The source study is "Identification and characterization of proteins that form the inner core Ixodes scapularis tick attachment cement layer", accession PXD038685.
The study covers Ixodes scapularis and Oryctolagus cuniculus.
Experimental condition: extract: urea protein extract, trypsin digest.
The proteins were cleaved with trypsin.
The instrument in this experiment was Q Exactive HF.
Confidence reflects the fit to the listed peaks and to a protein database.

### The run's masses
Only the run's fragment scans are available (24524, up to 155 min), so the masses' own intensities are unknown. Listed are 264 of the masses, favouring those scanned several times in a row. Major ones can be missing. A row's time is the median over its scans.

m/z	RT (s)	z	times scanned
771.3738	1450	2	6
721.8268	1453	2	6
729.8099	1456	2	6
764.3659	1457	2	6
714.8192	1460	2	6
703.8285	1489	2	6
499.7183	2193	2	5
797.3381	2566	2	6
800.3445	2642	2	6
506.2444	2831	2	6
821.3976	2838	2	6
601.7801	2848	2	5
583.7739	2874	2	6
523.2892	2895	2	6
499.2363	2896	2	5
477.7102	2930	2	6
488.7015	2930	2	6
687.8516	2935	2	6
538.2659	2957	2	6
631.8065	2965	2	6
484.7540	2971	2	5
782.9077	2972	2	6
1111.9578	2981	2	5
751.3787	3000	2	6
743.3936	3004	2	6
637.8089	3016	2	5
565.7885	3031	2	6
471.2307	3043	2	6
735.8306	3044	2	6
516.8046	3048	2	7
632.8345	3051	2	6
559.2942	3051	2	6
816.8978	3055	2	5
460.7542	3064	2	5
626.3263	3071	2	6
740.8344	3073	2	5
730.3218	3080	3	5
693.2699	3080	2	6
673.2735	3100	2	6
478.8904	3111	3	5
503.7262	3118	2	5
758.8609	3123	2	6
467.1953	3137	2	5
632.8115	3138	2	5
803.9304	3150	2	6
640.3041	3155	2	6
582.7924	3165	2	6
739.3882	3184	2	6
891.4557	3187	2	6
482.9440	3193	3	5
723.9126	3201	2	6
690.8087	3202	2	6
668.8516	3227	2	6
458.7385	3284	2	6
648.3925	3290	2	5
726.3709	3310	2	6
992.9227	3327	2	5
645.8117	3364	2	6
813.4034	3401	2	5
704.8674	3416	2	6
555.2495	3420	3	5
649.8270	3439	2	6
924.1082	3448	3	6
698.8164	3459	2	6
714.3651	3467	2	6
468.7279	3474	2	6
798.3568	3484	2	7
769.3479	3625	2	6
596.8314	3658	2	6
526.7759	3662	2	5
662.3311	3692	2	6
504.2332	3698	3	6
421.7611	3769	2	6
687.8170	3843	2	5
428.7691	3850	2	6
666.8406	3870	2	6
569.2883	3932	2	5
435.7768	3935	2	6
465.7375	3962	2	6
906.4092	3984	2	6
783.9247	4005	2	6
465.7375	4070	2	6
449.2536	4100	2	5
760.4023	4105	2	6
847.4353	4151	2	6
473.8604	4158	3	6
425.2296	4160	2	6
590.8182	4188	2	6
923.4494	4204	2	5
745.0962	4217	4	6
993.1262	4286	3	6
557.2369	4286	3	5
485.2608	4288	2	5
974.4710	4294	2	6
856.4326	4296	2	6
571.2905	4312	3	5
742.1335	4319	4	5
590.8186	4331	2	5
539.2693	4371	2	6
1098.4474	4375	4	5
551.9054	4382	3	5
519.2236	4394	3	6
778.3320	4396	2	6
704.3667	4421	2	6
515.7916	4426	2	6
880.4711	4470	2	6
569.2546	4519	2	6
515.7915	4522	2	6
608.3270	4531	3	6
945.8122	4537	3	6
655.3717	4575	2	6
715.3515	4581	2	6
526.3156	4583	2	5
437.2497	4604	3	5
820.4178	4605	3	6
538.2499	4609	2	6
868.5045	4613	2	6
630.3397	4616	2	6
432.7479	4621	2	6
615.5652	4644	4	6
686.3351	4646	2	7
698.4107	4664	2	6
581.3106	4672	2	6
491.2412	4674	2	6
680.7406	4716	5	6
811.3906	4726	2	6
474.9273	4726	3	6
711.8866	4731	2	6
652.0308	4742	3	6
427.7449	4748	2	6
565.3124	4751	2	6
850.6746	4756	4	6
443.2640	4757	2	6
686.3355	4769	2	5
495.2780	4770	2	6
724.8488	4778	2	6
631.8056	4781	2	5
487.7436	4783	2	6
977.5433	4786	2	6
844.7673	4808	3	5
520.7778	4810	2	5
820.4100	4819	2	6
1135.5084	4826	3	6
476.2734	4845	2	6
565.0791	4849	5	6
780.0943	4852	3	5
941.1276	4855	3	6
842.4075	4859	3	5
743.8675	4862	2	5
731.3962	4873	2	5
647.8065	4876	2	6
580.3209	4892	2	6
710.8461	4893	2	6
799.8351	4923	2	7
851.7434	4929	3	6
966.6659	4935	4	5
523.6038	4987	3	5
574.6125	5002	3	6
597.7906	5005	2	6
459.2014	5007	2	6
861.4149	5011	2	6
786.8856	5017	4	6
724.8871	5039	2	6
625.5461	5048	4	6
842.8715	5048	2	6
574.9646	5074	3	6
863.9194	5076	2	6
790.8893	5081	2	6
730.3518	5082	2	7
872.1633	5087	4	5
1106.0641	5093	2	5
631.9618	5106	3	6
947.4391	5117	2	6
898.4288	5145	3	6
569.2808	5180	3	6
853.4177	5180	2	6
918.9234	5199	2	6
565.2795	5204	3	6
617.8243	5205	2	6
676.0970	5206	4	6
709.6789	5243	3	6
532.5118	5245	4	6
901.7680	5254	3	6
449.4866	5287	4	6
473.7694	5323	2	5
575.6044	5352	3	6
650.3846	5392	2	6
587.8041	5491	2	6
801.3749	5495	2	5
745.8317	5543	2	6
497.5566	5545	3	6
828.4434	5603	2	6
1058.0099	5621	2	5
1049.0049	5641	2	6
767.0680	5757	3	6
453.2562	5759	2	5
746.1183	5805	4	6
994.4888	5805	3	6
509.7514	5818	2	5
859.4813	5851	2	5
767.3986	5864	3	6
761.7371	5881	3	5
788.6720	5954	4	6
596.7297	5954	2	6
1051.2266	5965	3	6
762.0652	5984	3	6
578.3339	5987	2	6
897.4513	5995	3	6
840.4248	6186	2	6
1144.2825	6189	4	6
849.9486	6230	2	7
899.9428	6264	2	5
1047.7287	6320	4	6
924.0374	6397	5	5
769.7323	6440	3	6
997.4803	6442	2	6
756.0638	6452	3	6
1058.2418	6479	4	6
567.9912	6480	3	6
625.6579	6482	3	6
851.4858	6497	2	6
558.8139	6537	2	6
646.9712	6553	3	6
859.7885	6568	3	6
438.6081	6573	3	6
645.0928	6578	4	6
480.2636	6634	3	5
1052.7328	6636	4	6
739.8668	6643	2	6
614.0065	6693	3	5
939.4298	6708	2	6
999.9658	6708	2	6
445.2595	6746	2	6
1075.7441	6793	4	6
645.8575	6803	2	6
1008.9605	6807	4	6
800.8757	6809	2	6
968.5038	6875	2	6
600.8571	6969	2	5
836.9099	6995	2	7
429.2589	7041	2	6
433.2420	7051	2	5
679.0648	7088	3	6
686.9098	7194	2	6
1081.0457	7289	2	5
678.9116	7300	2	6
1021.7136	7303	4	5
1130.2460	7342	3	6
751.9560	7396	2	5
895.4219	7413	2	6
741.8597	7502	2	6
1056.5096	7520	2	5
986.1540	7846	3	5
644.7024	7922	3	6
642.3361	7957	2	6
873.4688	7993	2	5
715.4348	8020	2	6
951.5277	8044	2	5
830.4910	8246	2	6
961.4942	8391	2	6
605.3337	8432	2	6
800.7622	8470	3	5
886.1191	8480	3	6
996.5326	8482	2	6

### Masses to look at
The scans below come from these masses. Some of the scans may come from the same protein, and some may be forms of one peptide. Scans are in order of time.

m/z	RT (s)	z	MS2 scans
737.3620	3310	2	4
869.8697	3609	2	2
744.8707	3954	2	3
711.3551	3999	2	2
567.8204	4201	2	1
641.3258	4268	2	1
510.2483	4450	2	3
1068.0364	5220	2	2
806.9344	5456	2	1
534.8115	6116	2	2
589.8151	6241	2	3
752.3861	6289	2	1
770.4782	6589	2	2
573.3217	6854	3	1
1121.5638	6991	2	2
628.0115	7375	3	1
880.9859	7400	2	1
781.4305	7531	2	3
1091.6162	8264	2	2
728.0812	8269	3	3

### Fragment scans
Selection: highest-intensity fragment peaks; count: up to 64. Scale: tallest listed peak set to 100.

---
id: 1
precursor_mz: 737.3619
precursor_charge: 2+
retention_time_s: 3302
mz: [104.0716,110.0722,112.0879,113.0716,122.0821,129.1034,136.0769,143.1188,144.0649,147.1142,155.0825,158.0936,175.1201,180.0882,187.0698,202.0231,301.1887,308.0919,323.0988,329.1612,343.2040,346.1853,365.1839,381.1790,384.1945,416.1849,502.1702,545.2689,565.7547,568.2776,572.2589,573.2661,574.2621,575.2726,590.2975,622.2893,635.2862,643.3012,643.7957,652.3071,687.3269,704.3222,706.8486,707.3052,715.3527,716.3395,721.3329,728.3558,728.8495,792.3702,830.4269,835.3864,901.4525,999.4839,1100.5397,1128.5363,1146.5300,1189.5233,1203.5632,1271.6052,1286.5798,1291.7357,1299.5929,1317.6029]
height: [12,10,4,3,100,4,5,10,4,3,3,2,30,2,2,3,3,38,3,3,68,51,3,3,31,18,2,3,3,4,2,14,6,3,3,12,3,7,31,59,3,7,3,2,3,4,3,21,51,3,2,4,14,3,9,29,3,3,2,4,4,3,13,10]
Assignments: no ion series assigned
Top hit: no peptide assigned

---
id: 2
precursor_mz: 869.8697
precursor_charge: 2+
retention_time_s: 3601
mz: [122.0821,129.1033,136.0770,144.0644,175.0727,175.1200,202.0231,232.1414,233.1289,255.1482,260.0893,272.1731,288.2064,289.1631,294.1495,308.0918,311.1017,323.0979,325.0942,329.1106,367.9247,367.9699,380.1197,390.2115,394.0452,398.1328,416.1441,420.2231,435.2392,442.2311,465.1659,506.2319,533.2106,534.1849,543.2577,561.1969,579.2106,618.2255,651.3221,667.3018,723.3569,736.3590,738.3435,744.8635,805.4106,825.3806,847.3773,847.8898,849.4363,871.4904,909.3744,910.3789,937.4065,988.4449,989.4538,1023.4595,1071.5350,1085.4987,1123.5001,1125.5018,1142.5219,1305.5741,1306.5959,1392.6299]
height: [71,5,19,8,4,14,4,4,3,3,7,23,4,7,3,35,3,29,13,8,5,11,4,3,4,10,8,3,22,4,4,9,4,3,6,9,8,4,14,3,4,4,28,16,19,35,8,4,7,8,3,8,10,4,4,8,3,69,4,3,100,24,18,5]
Assignments: 175.1200 y1 | 272.1731 y2 | 435.2392 y3 | 651.3221 y5 | 738.3435 y6 | 825.3806 y7 | 988.4449 y8 | 1085.4987 y9 | 543.2577 y9(2+) | 1142.5219 y10 | 1305.5741 y11 | 1392.6299 y12 | 175.0727 b2 | 255.1482 y2-NH3 | 1125.5018 y10-NH3 | 329.1106 b4-H2O | 416.1441 b5-H2O | 579.2106 b6-H2O | 260.0893 int(SDG) | 136.0770 immonium Y | 989.4538 y8+i
Top hit: SSDGSYGPYSSSEYPR
How sure: high

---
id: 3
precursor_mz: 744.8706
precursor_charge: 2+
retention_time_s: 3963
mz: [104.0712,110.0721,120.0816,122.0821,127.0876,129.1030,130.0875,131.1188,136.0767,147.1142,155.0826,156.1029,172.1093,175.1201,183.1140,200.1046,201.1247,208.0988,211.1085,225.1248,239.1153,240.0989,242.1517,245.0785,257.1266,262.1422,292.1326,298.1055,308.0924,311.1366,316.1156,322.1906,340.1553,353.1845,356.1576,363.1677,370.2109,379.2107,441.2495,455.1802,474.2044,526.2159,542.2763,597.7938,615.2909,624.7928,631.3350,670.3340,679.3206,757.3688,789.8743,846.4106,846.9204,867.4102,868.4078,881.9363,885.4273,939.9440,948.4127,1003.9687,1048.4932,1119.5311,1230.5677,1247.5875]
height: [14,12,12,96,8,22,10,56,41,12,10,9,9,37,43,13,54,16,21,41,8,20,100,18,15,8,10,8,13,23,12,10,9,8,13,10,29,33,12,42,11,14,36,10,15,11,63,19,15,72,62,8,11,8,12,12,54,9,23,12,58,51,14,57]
Assignments: 175.1201 y1 | 322.1906 y2 | 379.2107 y3 | 542.2763 y4 | 670.3340 y5 | 757.3688 y6 | 885.4273 y7 | 1048.4932 y8 | 1119.5311 y9 | 1247.5875 y10 | 242.1517 b2 | 370.2109 b3 | 441.2495 b4 | 867.4102 y7-H2O | 868.4078 y7-NH3 | 1230.5677 y10-NH3 | 615.2909 y10-H2O(2+) | 679.3206 y11-H2O(2+) | 225.1248 b2-NH3 | 353.1845 b3-NH3 | 172.1093 int(QA-CO) | 200.1046 int(QA) | 257.1266 int(QQ) | 292.1326 int(YQ) | 363.1677 int(QAY) | 120.0816 immonium F | 136.0767 immonium Y
Top hit: IQQAYQSQYGFR
How sure: high

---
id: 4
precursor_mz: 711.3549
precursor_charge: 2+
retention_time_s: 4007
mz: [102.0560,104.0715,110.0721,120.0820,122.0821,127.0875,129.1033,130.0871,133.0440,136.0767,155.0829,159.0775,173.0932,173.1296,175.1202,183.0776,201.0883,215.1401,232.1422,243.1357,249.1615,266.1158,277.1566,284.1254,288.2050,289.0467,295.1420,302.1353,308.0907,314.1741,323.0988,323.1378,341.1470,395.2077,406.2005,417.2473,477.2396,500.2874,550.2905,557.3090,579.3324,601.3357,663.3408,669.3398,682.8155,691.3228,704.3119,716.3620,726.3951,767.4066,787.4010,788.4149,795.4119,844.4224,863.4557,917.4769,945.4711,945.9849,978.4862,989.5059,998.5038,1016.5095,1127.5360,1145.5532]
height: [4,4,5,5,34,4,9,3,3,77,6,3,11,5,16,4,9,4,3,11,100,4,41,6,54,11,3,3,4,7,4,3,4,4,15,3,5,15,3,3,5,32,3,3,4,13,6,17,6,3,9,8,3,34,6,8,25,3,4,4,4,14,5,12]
Assignments: 175.1202 y1 | 288.2050 y2 | 500.2874 y4 | 601.3357 y5 | 716.3620 y6 | 787.4010 y7 | 844.4224 y8 | 945.4711 y9 | 1016.5095 y10 | 1145.5532 y11 | 277.1566 b2 | 406.2005 b3 | 477.2396 b4 | 998.5038 y10-H2O | 1127.5360 y11-H2O | 249.1615 a2 | 155.0829 int(AT-H2O) | 159.0775 int(TG) | 173.0932 int(AT) | 183.0776 int(EA-H2O) | 201.0883 int(EA) | 215.1401 int(LE-CO) | 243.1357 int(LE) | 284.1254 int(EAT-H2O) | 302.1353 int(EAT) | 314.1741 int(LEA) | 102.0560 immonium E | 136.0767 immonium Y
Top hit: YLEATGADTPDLR
How sure: high

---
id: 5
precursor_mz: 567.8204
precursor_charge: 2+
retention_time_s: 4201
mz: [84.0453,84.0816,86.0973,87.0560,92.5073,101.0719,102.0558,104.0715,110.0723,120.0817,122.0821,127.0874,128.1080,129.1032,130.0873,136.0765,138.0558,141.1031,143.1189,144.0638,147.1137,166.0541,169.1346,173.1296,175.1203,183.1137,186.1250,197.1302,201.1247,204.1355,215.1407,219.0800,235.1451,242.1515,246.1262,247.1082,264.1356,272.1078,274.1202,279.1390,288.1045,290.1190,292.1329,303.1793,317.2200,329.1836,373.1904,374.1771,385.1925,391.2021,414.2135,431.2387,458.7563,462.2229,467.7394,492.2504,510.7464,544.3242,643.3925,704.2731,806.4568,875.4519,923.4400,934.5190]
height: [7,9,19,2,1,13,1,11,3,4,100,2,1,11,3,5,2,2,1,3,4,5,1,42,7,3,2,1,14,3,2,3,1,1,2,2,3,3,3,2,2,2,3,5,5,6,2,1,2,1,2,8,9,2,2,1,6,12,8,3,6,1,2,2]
Assignments: 175.1203 y1 | 303.1793 y2 | 431.2387 y3 | 544.3242 y4 | 643.3925 y5 | 806.4568 y6 | 934.5190 y7 | 201.1247 b2 | 329.1836 b3 | 492.2504 b4 | 414.2135 y3-NH3 | 183.1137 b2-H2O | 173.1296 a2 | 391.2021 int(QYV) | 84.0453 immonium Q-NH3 | 86.0973 immonium L/I | 101.0719 immonium Q | 136.0765 immonium Y
Top hit: SIQYVLQQR
How sure: high

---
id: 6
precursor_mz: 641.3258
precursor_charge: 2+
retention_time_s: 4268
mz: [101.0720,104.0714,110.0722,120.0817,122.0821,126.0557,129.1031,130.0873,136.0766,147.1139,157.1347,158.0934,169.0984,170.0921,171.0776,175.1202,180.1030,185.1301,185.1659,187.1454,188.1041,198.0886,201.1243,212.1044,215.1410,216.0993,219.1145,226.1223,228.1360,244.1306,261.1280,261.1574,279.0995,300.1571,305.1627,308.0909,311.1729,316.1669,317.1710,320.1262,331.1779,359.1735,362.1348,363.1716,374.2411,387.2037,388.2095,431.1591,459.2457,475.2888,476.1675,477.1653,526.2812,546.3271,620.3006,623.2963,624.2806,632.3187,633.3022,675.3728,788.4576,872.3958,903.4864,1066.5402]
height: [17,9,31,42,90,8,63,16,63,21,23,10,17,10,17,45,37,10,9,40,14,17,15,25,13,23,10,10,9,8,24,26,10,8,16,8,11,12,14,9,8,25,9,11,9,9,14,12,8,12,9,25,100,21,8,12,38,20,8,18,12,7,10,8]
Assignments: 147.1139 y1 | 261.1574 y2 | 374.2411 y3 | 475.2888 y4 | 546.3271 y5 | 675.3728 y6 | 788.4576 y7 | 903.4864 y8 | 1066.5402 y9 | 216.0993 b2 | 129.1031 y1-H2O | 130.0873 y1-NH3 | 244.1306 y2-NH3 | 198.0886 b2-H2O | 362.1348 b3-NH3 | 477.1653 b4-NH3 | 101.0720 a1 | 188.1041 a2 | 632.3187 prec-H2O(2+) | 136.0766 immonium Y
Top hit: QSYDLEATLNK
How sure: high

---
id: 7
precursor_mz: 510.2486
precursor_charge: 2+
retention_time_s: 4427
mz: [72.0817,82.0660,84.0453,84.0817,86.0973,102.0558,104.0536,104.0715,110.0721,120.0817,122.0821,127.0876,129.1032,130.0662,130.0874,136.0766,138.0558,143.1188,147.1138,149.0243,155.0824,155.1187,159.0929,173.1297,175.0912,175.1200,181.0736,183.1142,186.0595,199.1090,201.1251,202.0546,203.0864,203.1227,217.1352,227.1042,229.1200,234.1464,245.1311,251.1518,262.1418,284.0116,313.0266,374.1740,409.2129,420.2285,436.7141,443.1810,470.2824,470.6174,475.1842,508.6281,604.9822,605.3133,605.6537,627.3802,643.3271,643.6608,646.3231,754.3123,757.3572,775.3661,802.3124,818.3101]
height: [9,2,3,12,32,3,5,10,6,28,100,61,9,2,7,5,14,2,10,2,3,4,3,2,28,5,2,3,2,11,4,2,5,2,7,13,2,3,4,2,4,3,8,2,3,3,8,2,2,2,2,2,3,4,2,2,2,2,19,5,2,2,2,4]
Assignments: no ion series assigned
Top hit: no peptide assigned

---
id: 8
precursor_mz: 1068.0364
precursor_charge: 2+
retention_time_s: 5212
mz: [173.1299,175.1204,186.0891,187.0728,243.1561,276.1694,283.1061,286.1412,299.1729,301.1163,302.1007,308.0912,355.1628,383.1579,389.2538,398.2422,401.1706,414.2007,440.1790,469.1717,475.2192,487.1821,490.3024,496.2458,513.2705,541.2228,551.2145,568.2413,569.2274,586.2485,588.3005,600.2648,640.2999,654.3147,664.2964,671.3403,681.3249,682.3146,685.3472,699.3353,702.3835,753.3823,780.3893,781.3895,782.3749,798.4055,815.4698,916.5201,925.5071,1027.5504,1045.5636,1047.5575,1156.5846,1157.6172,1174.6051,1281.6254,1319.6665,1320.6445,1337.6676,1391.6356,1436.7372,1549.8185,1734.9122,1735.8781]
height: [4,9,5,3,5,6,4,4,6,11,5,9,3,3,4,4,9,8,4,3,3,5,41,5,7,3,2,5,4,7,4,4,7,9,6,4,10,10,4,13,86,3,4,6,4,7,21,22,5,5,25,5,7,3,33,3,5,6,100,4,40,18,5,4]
Assignments: 175.1204 y1 | 276.1694 y2 | 389.2538 y3 | 490.3024 y4 | 702.3835 y6 | 815.4698 y7 | 916.5201 y8 | 1045.5636 y9 | 1174.6051 y10 | 1337.6676 y11 | 1436.7372 y12 | 1549.8185 y13 | 1734.9122 y15 | 286.1412 b3 | 401.1706 b4 | 586.2485 b6 | 699.3353 b7 | 798.4055 b8 | 588.3005 y5-NH3 | 1027.5504 y9-H2O | 1156.5846 y10-H2O | 1319.6665 y11-H2O | 1320.6445 y11-NH3 | 383.1579 b4-H2O | 440.1790 b5-H2O | 568.2413 b6-H2O | 569.2274 b6-NH3 | 681.3249 b7-H2O | 682.3146 b7-NH3 | 780.3893 b8-H2O | 671.3403 a7 | 186.0891 int(GQ) | 187.0728 int(GE) | 299.1729 int(GQL) | 301.1163 int(DGQ) | 302.1007 int(GED) | 398.2422 int(GQLV) | 414.2007 int(DGQL)
Top hit: VGEDGQLVYEETLPDTITR
How sure: high

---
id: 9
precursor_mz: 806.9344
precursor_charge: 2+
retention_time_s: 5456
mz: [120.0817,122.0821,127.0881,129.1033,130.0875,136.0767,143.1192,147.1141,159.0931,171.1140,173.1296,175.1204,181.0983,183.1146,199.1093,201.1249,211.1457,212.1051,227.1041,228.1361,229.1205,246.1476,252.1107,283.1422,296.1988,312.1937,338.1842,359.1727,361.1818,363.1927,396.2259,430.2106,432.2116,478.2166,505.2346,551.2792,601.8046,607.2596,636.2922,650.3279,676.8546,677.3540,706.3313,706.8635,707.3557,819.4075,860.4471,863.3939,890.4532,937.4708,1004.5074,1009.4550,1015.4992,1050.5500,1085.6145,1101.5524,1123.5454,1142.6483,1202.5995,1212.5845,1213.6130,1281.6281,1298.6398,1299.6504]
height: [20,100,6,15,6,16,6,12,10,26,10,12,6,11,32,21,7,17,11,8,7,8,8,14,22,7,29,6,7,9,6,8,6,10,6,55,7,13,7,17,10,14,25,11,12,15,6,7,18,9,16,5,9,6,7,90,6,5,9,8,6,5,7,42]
Assignments: 147.1141 y1 | 363.1927 y3 | 478.2166 y4 | 607.2596 y5 | 706.3313 y6 | 819.4075 y7 | 890.4532 y8 | 1004.5074 y9 | 1101.5524 y10 | 551.2792 y10(2+) | 1202.5995 y11 | 601.8046 y11(2+) | 1299.6504 y12 | 650.3279 y12(2+) | 706.8635 y13(2+) | 201.1249 b2 | 129.1033 y1-H2O | 130.0875 y1-NH3 | 1281.6281 y12-H2O | 183.1146 b2-H2O | 296.1988 b3-H2O | 173.1296 a2 | 171.1140 int(PT-CO) | 181.0983 int(PT-H2O) | 199.1093 int(PT) | 211.1457 int(LP) | 212.1051 int(PN) | 229.1205 int(VE) | 283.1422 int(PNA) | 312.1937 int(LPT) | 396.2259 int(PNAL)
Top hit: ISLPTPNALVEDSEK
How sure: high

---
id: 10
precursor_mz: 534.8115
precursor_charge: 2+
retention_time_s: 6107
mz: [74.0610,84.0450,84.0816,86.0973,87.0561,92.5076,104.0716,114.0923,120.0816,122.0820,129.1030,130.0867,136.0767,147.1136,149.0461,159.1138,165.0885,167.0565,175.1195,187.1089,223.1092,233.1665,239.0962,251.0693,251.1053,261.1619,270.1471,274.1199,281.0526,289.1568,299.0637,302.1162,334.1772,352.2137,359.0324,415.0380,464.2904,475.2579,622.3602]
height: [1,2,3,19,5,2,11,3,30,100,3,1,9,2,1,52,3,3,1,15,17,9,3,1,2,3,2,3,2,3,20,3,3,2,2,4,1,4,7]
Assignments: 147.1136 y1 | 464.2904 y4 | 622.3602 y6 | 187.1089 b2 | 334.1772 b3 | 129.1030 y1-H2O | 130.0867 y1-NH3 | 159.1138 a2 | 84.0816 immonium K-NH3 | 86.0973 immonium L/I | 120.0816 immonium F
Top hit: SVFLSAFAVK
How sure: high

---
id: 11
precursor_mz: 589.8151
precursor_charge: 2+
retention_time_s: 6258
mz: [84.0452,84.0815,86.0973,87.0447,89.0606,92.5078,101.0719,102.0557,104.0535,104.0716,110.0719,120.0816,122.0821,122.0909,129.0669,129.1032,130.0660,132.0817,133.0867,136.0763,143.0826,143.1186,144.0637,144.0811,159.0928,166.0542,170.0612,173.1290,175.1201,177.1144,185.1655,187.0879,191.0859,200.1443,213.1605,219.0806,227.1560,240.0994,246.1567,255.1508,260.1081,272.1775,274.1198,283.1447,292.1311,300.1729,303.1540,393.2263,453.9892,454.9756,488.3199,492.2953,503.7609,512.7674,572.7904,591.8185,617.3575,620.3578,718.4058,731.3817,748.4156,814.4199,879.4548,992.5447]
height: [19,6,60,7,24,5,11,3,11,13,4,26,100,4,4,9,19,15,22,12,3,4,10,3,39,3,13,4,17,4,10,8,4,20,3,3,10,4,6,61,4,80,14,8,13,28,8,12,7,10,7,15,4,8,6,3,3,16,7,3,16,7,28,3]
Assignments: 175.1201 y1 | 246.1567 y2 | 393.2263 y3 | 492.2953 y4 | 620.3578 y5 | 748.4156 y6 | 879.4548 y7 | 992.5447 y8 | 300.1729 b2 | 731.3817 y6-NH3 | 272.1775 a2 | 84.0452 immonium Q-NH3 | 86.0973 immonium L/I | 101.0719 immonium Q | 104.0535 immonium M | 120.0816 immonium F | 159.0928 immonium W
Top hit: WLMQQVFAR
How sure: high

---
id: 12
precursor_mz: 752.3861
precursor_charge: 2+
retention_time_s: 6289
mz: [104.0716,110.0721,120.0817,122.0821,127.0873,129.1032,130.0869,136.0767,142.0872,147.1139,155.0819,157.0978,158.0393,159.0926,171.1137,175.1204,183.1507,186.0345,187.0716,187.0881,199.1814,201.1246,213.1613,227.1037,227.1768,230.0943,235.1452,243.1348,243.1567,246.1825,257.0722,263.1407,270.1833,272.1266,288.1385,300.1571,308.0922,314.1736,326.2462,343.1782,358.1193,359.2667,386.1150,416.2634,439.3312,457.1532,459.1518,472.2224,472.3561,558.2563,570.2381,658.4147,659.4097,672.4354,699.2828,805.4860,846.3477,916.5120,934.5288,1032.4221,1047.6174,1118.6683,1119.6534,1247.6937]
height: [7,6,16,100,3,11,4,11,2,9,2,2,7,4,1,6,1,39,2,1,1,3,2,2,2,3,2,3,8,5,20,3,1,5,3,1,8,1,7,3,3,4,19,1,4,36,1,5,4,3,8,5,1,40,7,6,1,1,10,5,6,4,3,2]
Assignments: 147.1139 y1 | 246.1825 y2 | 359.2667 y3 | 472.3561 y4 | 300.1571 b3 | 1032.4221 b9 | 129.1032 y1-H2O | 130.0869 y1-NH3 | 201.1246 a2 | 110.0721 immonium H | 120.0817 immonium F
Top hit: DLADFHADM[+15.9949]LLVK
How sure: fairly high

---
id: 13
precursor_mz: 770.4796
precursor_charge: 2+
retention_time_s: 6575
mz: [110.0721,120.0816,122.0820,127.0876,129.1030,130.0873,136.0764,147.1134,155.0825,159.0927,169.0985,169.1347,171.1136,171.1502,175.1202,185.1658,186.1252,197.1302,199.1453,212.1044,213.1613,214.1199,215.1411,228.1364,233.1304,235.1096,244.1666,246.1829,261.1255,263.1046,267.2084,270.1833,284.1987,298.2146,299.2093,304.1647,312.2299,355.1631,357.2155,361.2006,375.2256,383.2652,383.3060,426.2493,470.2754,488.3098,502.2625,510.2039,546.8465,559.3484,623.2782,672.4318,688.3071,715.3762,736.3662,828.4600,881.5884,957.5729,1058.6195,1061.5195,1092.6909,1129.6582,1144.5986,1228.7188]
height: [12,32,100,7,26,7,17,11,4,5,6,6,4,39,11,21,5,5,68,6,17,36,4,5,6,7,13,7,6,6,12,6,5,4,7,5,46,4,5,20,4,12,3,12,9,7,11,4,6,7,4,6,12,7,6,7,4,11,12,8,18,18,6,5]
Assignments: 147.1134 y1 | 246.1829 y2 | 375.2256 y3 | 488.3098 y4 | 559.3484 y5 | 672.4318 y6 | 957.5729 y9 | 1058.6195 y10 | 1129.6582 y11 | 1228.7188 y12 | 199.1453 b2 | 312.2299 b3 | 129.1030 y1-H2O | 130.0873 y1-NH3 | 357.2155 y3-H2O | 171.1502 a2 | 284.1987 int(LVA) | 298.2146 int(ILA) | 383.2652 int(VLVA)
Top hit: VVLVATGDILALEVK
How sure: high

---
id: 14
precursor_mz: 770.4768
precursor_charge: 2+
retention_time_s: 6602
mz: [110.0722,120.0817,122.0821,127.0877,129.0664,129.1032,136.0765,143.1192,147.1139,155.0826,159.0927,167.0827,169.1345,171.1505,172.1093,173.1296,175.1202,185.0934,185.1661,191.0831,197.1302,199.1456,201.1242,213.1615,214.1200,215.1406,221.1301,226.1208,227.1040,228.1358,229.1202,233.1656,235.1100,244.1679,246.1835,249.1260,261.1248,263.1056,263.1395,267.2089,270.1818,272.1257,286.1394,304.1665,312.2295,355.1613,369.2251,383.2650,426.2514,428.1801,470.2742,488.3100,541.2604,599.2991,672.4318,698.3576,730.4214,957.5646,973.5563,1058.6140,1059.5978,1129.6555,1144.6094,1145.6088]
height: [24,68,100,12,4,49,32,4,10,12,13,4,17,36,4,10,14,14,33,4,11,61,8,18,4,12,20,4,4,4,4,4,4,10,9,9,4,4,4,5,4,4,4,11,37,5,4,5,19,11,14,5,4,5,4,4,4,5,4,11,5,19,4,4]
Same precursor as scan 13 and at about the same time. Shared peaks include scan 13's b3, y1, y2, y4, y6, y9, y10 and y11.
Assignments: 147.1139 y1 | 246.1835 y2 | 488.3100 y4 | 672.4318 y6 | 957.5646 y9 | 1058.6140 y10 | 1129.6555 y11 | 199.1456 b2 | 312.2295 b3 | 129.1032 y1-H2O | 171.1505 a2 | 286.1394 int(GDI) | 383.2650 int(VLVA)
Top hit: VVLVATGDILALEVK
How sure: high

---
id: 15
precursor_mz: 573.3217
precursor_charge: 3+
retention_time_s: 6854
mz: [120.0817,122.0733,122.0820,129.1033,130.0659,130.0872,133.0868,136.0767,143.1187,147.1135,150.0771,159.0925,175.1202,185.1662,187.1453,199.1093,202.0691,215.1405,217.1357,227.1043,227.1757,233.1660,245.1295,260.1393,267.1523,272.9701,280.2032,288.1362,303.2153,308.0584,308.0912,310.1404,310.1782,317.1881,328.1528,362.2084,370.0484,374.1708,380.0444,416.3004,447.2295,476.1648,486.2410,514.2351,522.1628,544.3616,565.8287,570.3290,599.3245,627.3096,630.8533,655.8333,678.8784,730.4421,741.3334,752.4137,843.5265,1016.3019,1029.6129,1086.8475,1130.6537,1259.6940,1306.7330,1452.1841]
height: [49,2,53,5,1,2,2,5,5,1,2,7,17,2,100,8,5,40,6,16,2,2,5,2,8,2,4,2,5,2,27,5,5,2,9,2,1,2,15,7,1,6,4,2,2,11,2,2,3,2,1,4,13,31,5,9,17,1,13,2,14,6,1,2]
Assignments: 175.1202 y1 | 303.2153 y2 | 416.3004 y3 | 544.3616 y4 | 730.4421 y5 | 843.5265 y6 | 1029.6129 y7 | 1130.6537 y8 | 565.8287 y8(2+) | 1259.6940 y9 | 678.8784 y10(2+) | 752.4137 y11(2+) | 215.1405 b2 | 362.2084 b3 | 187.1453 a2 | 199.1093 int(PE-CO) | 217.1357 int(FP-CO) | 227.1043 int(PE) | 245.1295 int(FP) | 260.1393 int(TW-CO) | 288.1362 int(TW) | 310.1404 int(PET-H2O) | 328.1528 int(PET) | 374.1708 int(FPE) | 514.2351 int(PETW) | 120.0817 immonium F | 159.0925 immonium W
Top hit: TLFPETWLWQIKR
How sure: high

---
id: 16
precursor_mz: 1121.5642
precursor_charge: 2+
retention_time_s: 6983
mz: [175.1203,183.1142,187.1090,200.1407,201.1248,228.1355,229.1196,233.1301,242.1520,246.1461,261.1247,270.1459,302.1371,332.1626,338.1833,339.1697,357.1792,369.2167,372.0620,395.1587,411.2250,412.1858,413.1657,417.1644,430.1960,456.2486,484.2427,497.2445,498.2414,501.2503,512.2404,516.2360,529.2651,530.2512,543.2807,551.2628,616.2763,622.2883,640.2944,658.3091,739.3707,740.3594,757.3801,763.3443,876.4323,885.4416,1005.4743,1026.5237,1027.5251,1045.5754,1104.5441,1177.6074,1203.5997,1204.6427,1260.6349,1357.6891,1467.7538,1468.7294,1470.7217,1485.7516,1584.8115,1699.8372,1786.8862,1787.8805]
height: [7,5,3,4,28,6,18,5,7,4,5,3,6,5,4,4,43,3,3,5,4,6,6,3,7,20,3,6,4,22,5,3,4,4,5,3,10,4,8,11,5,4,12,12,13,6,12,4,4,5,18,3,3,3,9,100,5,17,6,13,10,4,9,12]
Assignments: 175.1203 y1 | 338.1833 y2 | 501.2503 y3 | 616.2763 y4 | 763.3443 y5 | 876.4323 y6 | 1005.4743 y7 | 1104.5441 y8 | 1260.6349 y10 | 1357.6891 y11 | 1485.7516 y12 | 1584.8115 y13 | 1699.8372 y14 | 1786.8862 y15 | 229.1196 b2 | 357.1792 b3 | 456.2486 b4 | 543.2807 b5 | 658.3091 b6 | 757.3801 b7 | 885.4416 b8 | 1468.7294 y12-NH3 | 339.1697 b3-H2O | 640.2944 b6-H2O | 739.3707 b7-H2O | 201.1248 a2 | 187.1090 int(VS) | 200.1407 int(QV-CO) | 228.1355 int(QV) | 242.1520 int(LQ) | 302.1371 int(VSD) | 430.1960 int(QVSD) | 1787.8805 y15+i
Top hit: DLQVSDVQPGVVELFDYYR
How sure: high

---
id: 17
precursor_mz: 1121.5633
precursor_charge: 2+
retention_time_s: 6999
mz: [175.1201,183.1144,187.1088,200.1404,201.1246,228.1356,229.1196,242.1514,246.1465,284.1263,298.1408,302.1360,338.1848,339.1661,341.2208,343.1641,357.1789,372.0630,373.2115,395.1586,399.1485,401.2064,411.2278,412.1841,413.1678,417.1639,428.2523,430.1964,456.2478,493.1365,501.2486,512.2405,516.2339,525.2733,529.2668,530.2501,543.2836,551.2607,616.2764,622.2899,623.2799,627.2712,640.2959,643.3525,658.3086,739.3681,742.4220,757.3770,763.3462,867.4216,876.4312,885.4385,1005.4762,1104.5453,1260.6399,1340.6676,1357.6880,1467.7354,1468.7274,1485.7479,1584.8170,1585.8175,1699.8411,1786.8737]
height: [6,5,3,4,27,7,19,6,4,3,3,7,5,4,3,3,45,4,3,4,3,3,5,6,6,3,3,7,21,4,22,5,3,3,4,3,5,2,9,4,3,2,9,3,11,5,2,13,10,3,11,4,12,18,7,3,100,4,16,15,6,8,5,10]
Same precursor as scan 16 and at about the same time. The peaks in common include that scan's y7, y8, y10, y11, y12, y13, y14 and y15.
Assignments: 175.1201 y1 | 338.1848 y2 | 501.2486 y3 | 616.2764 y4 | 763.3462 y5 | 876.4312 y6 | 1005.4762 y7 | 1104.5453 y8 | 1260.6399 y10 | 1357.6880 y11 | 1485.7479 y12 | 1584.8170 y13 | 1699.8411 y14 | 1786.8737 y15 | 229.1196 b2 | 357.1789 b3 | 456.2478 b4 | 543.2836 b5 | 658.3086 b6 | 757.3770 b7 | 885.4385 b8 | 1340.6676 y11-NH3 | 1467.7354 y12-H2O | 1468.7274 y12-NH3 | 339.1661 b3-H2O | 525.2733 b5-H2O | 640.2959 b6-H2O | 739.3681 b7-H2O | 867.4216 b8-H2O | 201.1246 a2 | 428.2523 a4 | 187.1088 int(VS) | 200.1404 int(QV-CO) | 228.1356 int(QV) | 242.1514 int(LQ) | 284.1263 int(VSD-H2O) | 302.1360 int(VSD) | 341.2208 int(LQV) | 343.1641 int(DVQ) | 401.2064 int(VSDV) | 430.1964 int(QVSD) | 1585.8175 y13+i
Top hit: DLQVSDVQPGVVELFDYYR
How sure: high

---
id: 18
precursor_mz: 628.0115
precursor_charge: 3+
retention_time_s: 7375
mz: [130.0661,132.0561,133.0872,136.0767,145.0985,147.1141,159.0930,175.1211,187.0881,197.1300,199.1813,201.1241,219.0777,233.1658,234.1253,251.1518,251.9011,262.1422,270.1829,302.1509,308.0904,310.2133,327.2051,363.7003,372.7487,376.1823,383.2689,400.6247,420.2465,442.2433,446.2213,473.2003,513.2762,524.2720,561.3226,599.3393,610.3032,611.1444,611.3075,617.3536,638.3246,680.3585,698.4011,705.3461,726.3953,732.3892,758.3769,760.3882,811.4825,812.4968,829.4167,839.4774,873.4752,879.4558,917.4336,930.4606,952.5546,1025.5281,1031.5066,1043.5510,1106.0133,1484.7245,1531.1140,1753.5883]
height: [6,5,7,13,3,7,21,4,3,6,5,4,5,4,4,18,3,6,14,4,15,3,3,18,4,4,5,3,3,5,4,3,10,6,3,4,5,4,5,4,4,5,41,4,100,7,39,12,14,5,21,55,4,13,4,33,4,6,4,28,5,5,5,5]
Assignments: 147.1141 y1 | 262.1422 y2 | 524.2720 y4 | 611.3075 y5 | 758.3769 y6 | 829.4167 y7 | 930.4606 y8 | 1043.5510 y9 | 442.2433 b4 | 513.2762 b5 | 726.3953 b7 | 363.7003 b7(2+) | 839.4774 b8 | 420.2465 b8(2+) | 952.5546 b9 | 1025.5281 y9-H2O | 610.3032 b6-NH3 | 698.4011 a7 | 811.4825 a8 | 327.2051 int(NVI) | 136.0767 immonium Y
Top hit: RGEVANVILTAFSYVDK
How sure: high

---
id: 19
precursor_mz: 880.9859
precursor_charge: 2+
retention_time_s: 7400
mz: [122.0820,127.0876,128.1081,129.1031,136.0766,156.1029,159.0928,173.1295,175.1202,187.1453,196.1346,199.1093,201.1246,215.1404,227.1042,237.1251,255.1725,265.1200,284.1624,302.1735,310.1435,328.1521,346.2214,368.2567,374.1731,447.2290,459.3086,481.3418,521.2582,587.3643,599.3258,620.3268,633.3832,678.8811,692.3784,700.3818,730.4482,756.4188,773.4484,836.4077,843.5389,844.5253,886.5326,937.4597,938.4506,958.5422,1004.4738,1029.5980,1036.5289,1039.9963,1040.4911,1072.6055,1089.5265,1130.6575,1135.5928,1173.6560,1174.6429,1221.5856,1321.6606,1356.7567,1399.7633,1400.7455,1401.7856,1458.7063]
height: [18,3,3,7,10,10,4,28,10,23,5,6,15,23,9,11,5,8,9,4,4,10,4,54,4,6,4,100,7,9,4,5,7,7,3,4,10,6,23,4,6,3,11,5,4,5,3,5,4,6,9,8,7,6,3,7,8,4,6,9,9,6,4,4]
Compared with scan 15, this peptide measures about 43.01 Da heavier. The peaks in common include that scan's b2 and y1. Shifted by that mass: scan 15's y2 to 346.2214, y3 to 459.3086, y4 to 587.3643, y5 to 773.4484, y6 to 886.5326.
Assignments: 175.1202 y1 | 346.2214 y2 | 459.3086 y3 | 587.3643 y4 | 773.4484 y5 | 886.5326 y6 | 1072.6055 y7 | 1173.6560 y8 | 1399.7633 y10 | 700.3818 y10(2+) | 215.1404 b2 | 756.4188 y5-NH3 | 187.1453 a2 | 310.1435 int(PET-H2O) | 328.1521 int(PET) | 374.1731 int(FPE) | 159.0928 immonium W
Top hit: TLFPETWLWQIK[+43.0058]R
How sure: fairly high

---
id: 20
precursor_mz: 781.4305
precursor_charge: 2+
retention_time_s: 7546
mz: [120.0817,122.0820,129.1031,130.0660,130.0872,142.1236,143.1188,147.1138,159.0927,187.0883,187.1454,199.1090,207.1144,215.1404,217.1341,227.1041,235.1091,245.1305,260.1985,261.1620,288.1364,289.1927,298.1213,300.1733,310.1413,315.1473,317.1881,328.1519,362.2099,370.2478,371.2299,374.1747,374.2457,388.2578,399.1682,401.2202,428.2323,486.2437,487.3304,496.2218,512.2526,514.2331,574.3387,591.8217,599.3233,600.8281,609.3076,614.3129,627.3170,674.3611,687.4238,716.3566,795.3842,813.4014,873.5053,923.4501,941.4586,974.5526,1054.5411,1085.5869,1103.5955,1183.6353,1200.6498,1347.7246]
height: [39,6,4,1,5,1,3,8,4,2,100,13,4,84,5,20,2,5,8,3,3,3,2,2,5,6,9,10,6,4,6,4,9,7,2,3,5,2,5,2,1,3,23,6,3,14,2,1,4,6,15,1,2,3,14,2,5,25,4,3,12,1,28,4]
Relative to scan 15, this peptide measures about 156.10 Da lighter. The peaks in common include that scan's b2 and b3. Shifted by that mass: scan 15's y2 to 147.1138 (y1 here), y3 to 260.1985 (y2 here), y4 to 388.2578 (y3 here), y5 to 574.3387 (y4 here), y6 to 687.4238 (y5 here).
Assignments: 147.1138 y1 | 260.1985 y2 | 388.2578 y3 | 574.3387 y4 | 687.4238 y5 | 873.5053 y6 | 974.5526 y7 | 1103.5955 y8 | 1200.6498 y9 | 600.8281 y9(2+) | 1347.7246 y10 | 674.3611 y10(2+) | 215.1404 b2 | 362.2099 b3 | 129.1031 y1-H2O | 130.0872 y1-NH3 | 370.2478 y3-H2O | 371.2299 y3-NH3 | 1085.5869 y8-H2O | 591.8217 y9-H2O(2+) | 187.1454 a2 | 199.1090 int(PE-CO) | 217.1341 int(FP-CO) | 227.1041 int(PE) | 245.1305 int(FP) | 261.1620 int(LF) | 288.1364 int(TW) | 300.1733 int(WL) | 310.1413 int(PET-H2O) | 315.1473 int(WQ) | 328.1519 int(PET) | 374.1747 int(FPE) | 401.2202 int(TWL) | 428.2323 int(LWQ) | 514.2331 int(PETW) | 614.3129 int(WLWQ) | 627.3170 int(PETWL) | 813.4014 int(PETWLW) | 120.0817 immonium F | 159.0927 immonium W
Top hit: TLFPETWLWQIK
How sure: high

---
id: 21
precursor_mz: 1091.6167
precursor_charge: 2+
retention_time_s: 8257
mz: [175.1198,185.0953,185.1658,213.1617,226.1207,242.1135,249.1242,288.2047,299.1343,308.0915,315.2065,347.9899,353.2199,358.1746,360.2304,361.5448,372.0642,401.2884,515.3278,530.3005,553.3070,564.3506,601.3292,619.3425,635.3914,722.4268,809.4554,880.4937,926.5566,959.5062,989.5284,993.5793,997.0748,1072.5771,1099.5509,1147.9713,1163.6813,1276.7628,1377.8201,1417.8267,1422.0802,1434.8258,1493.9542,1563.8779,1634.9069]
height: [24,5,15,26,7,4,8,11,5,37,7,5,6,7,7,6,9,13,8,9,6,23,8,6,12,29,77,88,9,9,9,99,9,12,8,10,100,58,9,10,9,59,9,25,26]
Assignments: 175.1198 y1 | 288.2047 y2 | 401.2884 y3 | 564.3506 y4 | 635.3914 y5 | 722.4268 y6 | 809.4554 y7 | 880.4937 y8 | 993.5793 y9 | 1163.6813 y11 | 1276.7628 y12 | 1377.8201 y13 | 1434.8258 y14 | 1563.8779 y15 | 1634.9069 y16 | 213.1617 b2 | 360.2304 b3 | 619.3425 b6 | 1417.8267 y14-NH3 | 530.3005 b5-H2O | 601.3292 b6-H2O | 1072.5771 b11-H2O | 185.1658 a2 | 249.1242 int(FT)
Top hit: LVFTSAEGTLAVLASSAYLLR
How sure: high

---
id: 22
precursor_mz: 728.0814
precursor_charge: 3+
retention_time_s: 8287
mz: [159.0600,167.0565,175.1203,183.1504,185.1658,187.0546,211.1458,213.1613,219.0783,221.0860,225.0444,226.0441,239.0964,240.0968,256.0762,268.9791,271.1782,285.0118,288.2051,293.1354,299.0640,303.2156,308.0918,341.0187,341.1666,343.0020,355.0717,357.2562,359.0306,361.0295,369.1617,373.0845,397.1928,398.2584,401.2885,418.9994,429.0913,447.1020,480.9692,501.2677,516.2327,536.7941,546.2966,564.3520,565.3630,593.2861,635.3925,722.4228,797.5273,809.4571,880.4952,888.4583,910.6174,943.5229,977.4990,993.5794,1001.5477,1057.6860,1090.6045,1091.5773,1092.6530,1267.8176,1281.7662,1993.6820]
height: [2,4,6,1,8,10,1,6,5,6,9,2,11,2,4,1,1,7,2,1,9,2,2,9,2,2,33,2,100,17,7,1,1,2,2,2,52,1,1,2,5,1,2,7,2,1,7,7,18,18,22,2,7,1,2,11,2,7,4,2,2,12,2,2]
The same neutral mass as scan 21, at another charge. The peaks in common include scan 21's y2, y3, y4, y5, y6, y7, y8 and y9.
Assignments: 175.1203 y1 | 288.2051 y2 | 401.2885 y3 | 564.3520 y4 | 635.3925 y5 | 722.4228 y6 | 809.4571 y7 | 880.4952 y8 | 993.5794 y9 | 1092.6530 y10 | 213.1613 b2 | 271.1782 y2-NH3 | 888.4583 b9-H2O | 185.1658 a2
Top hit: LVFTSAEGTLAVLASSAYLLR
How sure: high

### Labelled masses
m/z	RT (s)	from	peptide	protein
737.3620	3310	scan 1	unassigned	-
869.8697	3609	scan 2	SSDGSYGPYSSSEYPR	Putative alpha-macroglobulin (A0A4D5RM39)
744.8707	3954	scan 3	IQQAYQSQYGFR	Putative alpha-macroglobulin (A0A4D5RM39)
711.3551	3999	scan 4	YLEATGADTPDLR	Putative alpha-macroglobulin (A0A4D5RM39)
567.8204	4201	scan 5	SIQYVLQQR	Putative alpha-macroglobulin (A0A4D5RM39)
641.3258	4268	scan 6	QSYDLEATLNK	Putative alpha-macroglobulin (A0A4D5RM39)
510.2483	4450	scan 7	unassigned	-
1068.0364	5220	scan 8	VGEDGQLVYEETLPDTITR	Putative alpha-macroglobulin (A0A4D5RM39)
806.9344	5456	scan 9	ISLPTPNALVEDSEK	Putative alpha-macroglobulin (A0A4D5RM39)
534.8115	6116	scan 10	SVFLSAFAVK	Putative alpha-macroglobulin (A0A4D5RM39)
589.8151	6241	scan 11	WLMQQVFAR	Putative alpha-macroglobulin (A0A4D5RM39)
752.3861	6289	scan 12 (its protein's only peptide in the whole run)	DLADFHADM[+15.9949]LLVK	Putative brca2-interacting transcriptional repressor emsy-like isoform x1 (A0A4D5S7G1) (rests on one peptide)
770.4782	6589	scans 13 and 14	VVLVATGDILALEVK	Putative alpha-macroglobulin (A0A4D5RM39)
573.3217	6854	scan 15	TLFPETWLWQIKR	Putative alpha-macroglobulin (A0A4D5RM39)
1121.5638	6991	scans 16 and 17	DLQVSDVQPGVVELFDYYR	Putative alpha-macroglobulin (A0A4D5RM39)
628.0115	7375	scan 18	RGEVANVILTAFSYVDK	Putative alpha-macroglobulin (A0A4D5RM39)
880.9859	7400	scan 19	TLFPETWLWQIK[+43.0058]R	Putative alpha-macroglobulin (A0A4D5RM39)
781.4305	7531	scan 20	TLFPETWLWQIK	Putative alpha-macroglobulin (A0A4D5RM39)
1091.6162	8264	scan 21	LVFTSAEGTLAVLASSAYLLR	Putative alpha-macroglobulin (A0A4D5RM39)
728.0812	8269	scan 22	LVFTSAEGTLAVLASSAYLLR	Putative alpha-macroglobulin (A0A4D5RM39)

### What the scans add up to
- Scans 2, 3, 4, 5, 6, 8, 9, 10, 11, 13, 14, 15, 16, 17, 18, 19, 20, 21 and 22: 15 peptides of Putative alpha-macroglobulin (A0A4D5RM39). These scans cover residues 827-858, 898-914, 1028-1057, 1064-1097, 1104-1141, 1160-1168, 1298-1306, 1372-1382 and 1495-1513 of its 1550 residues.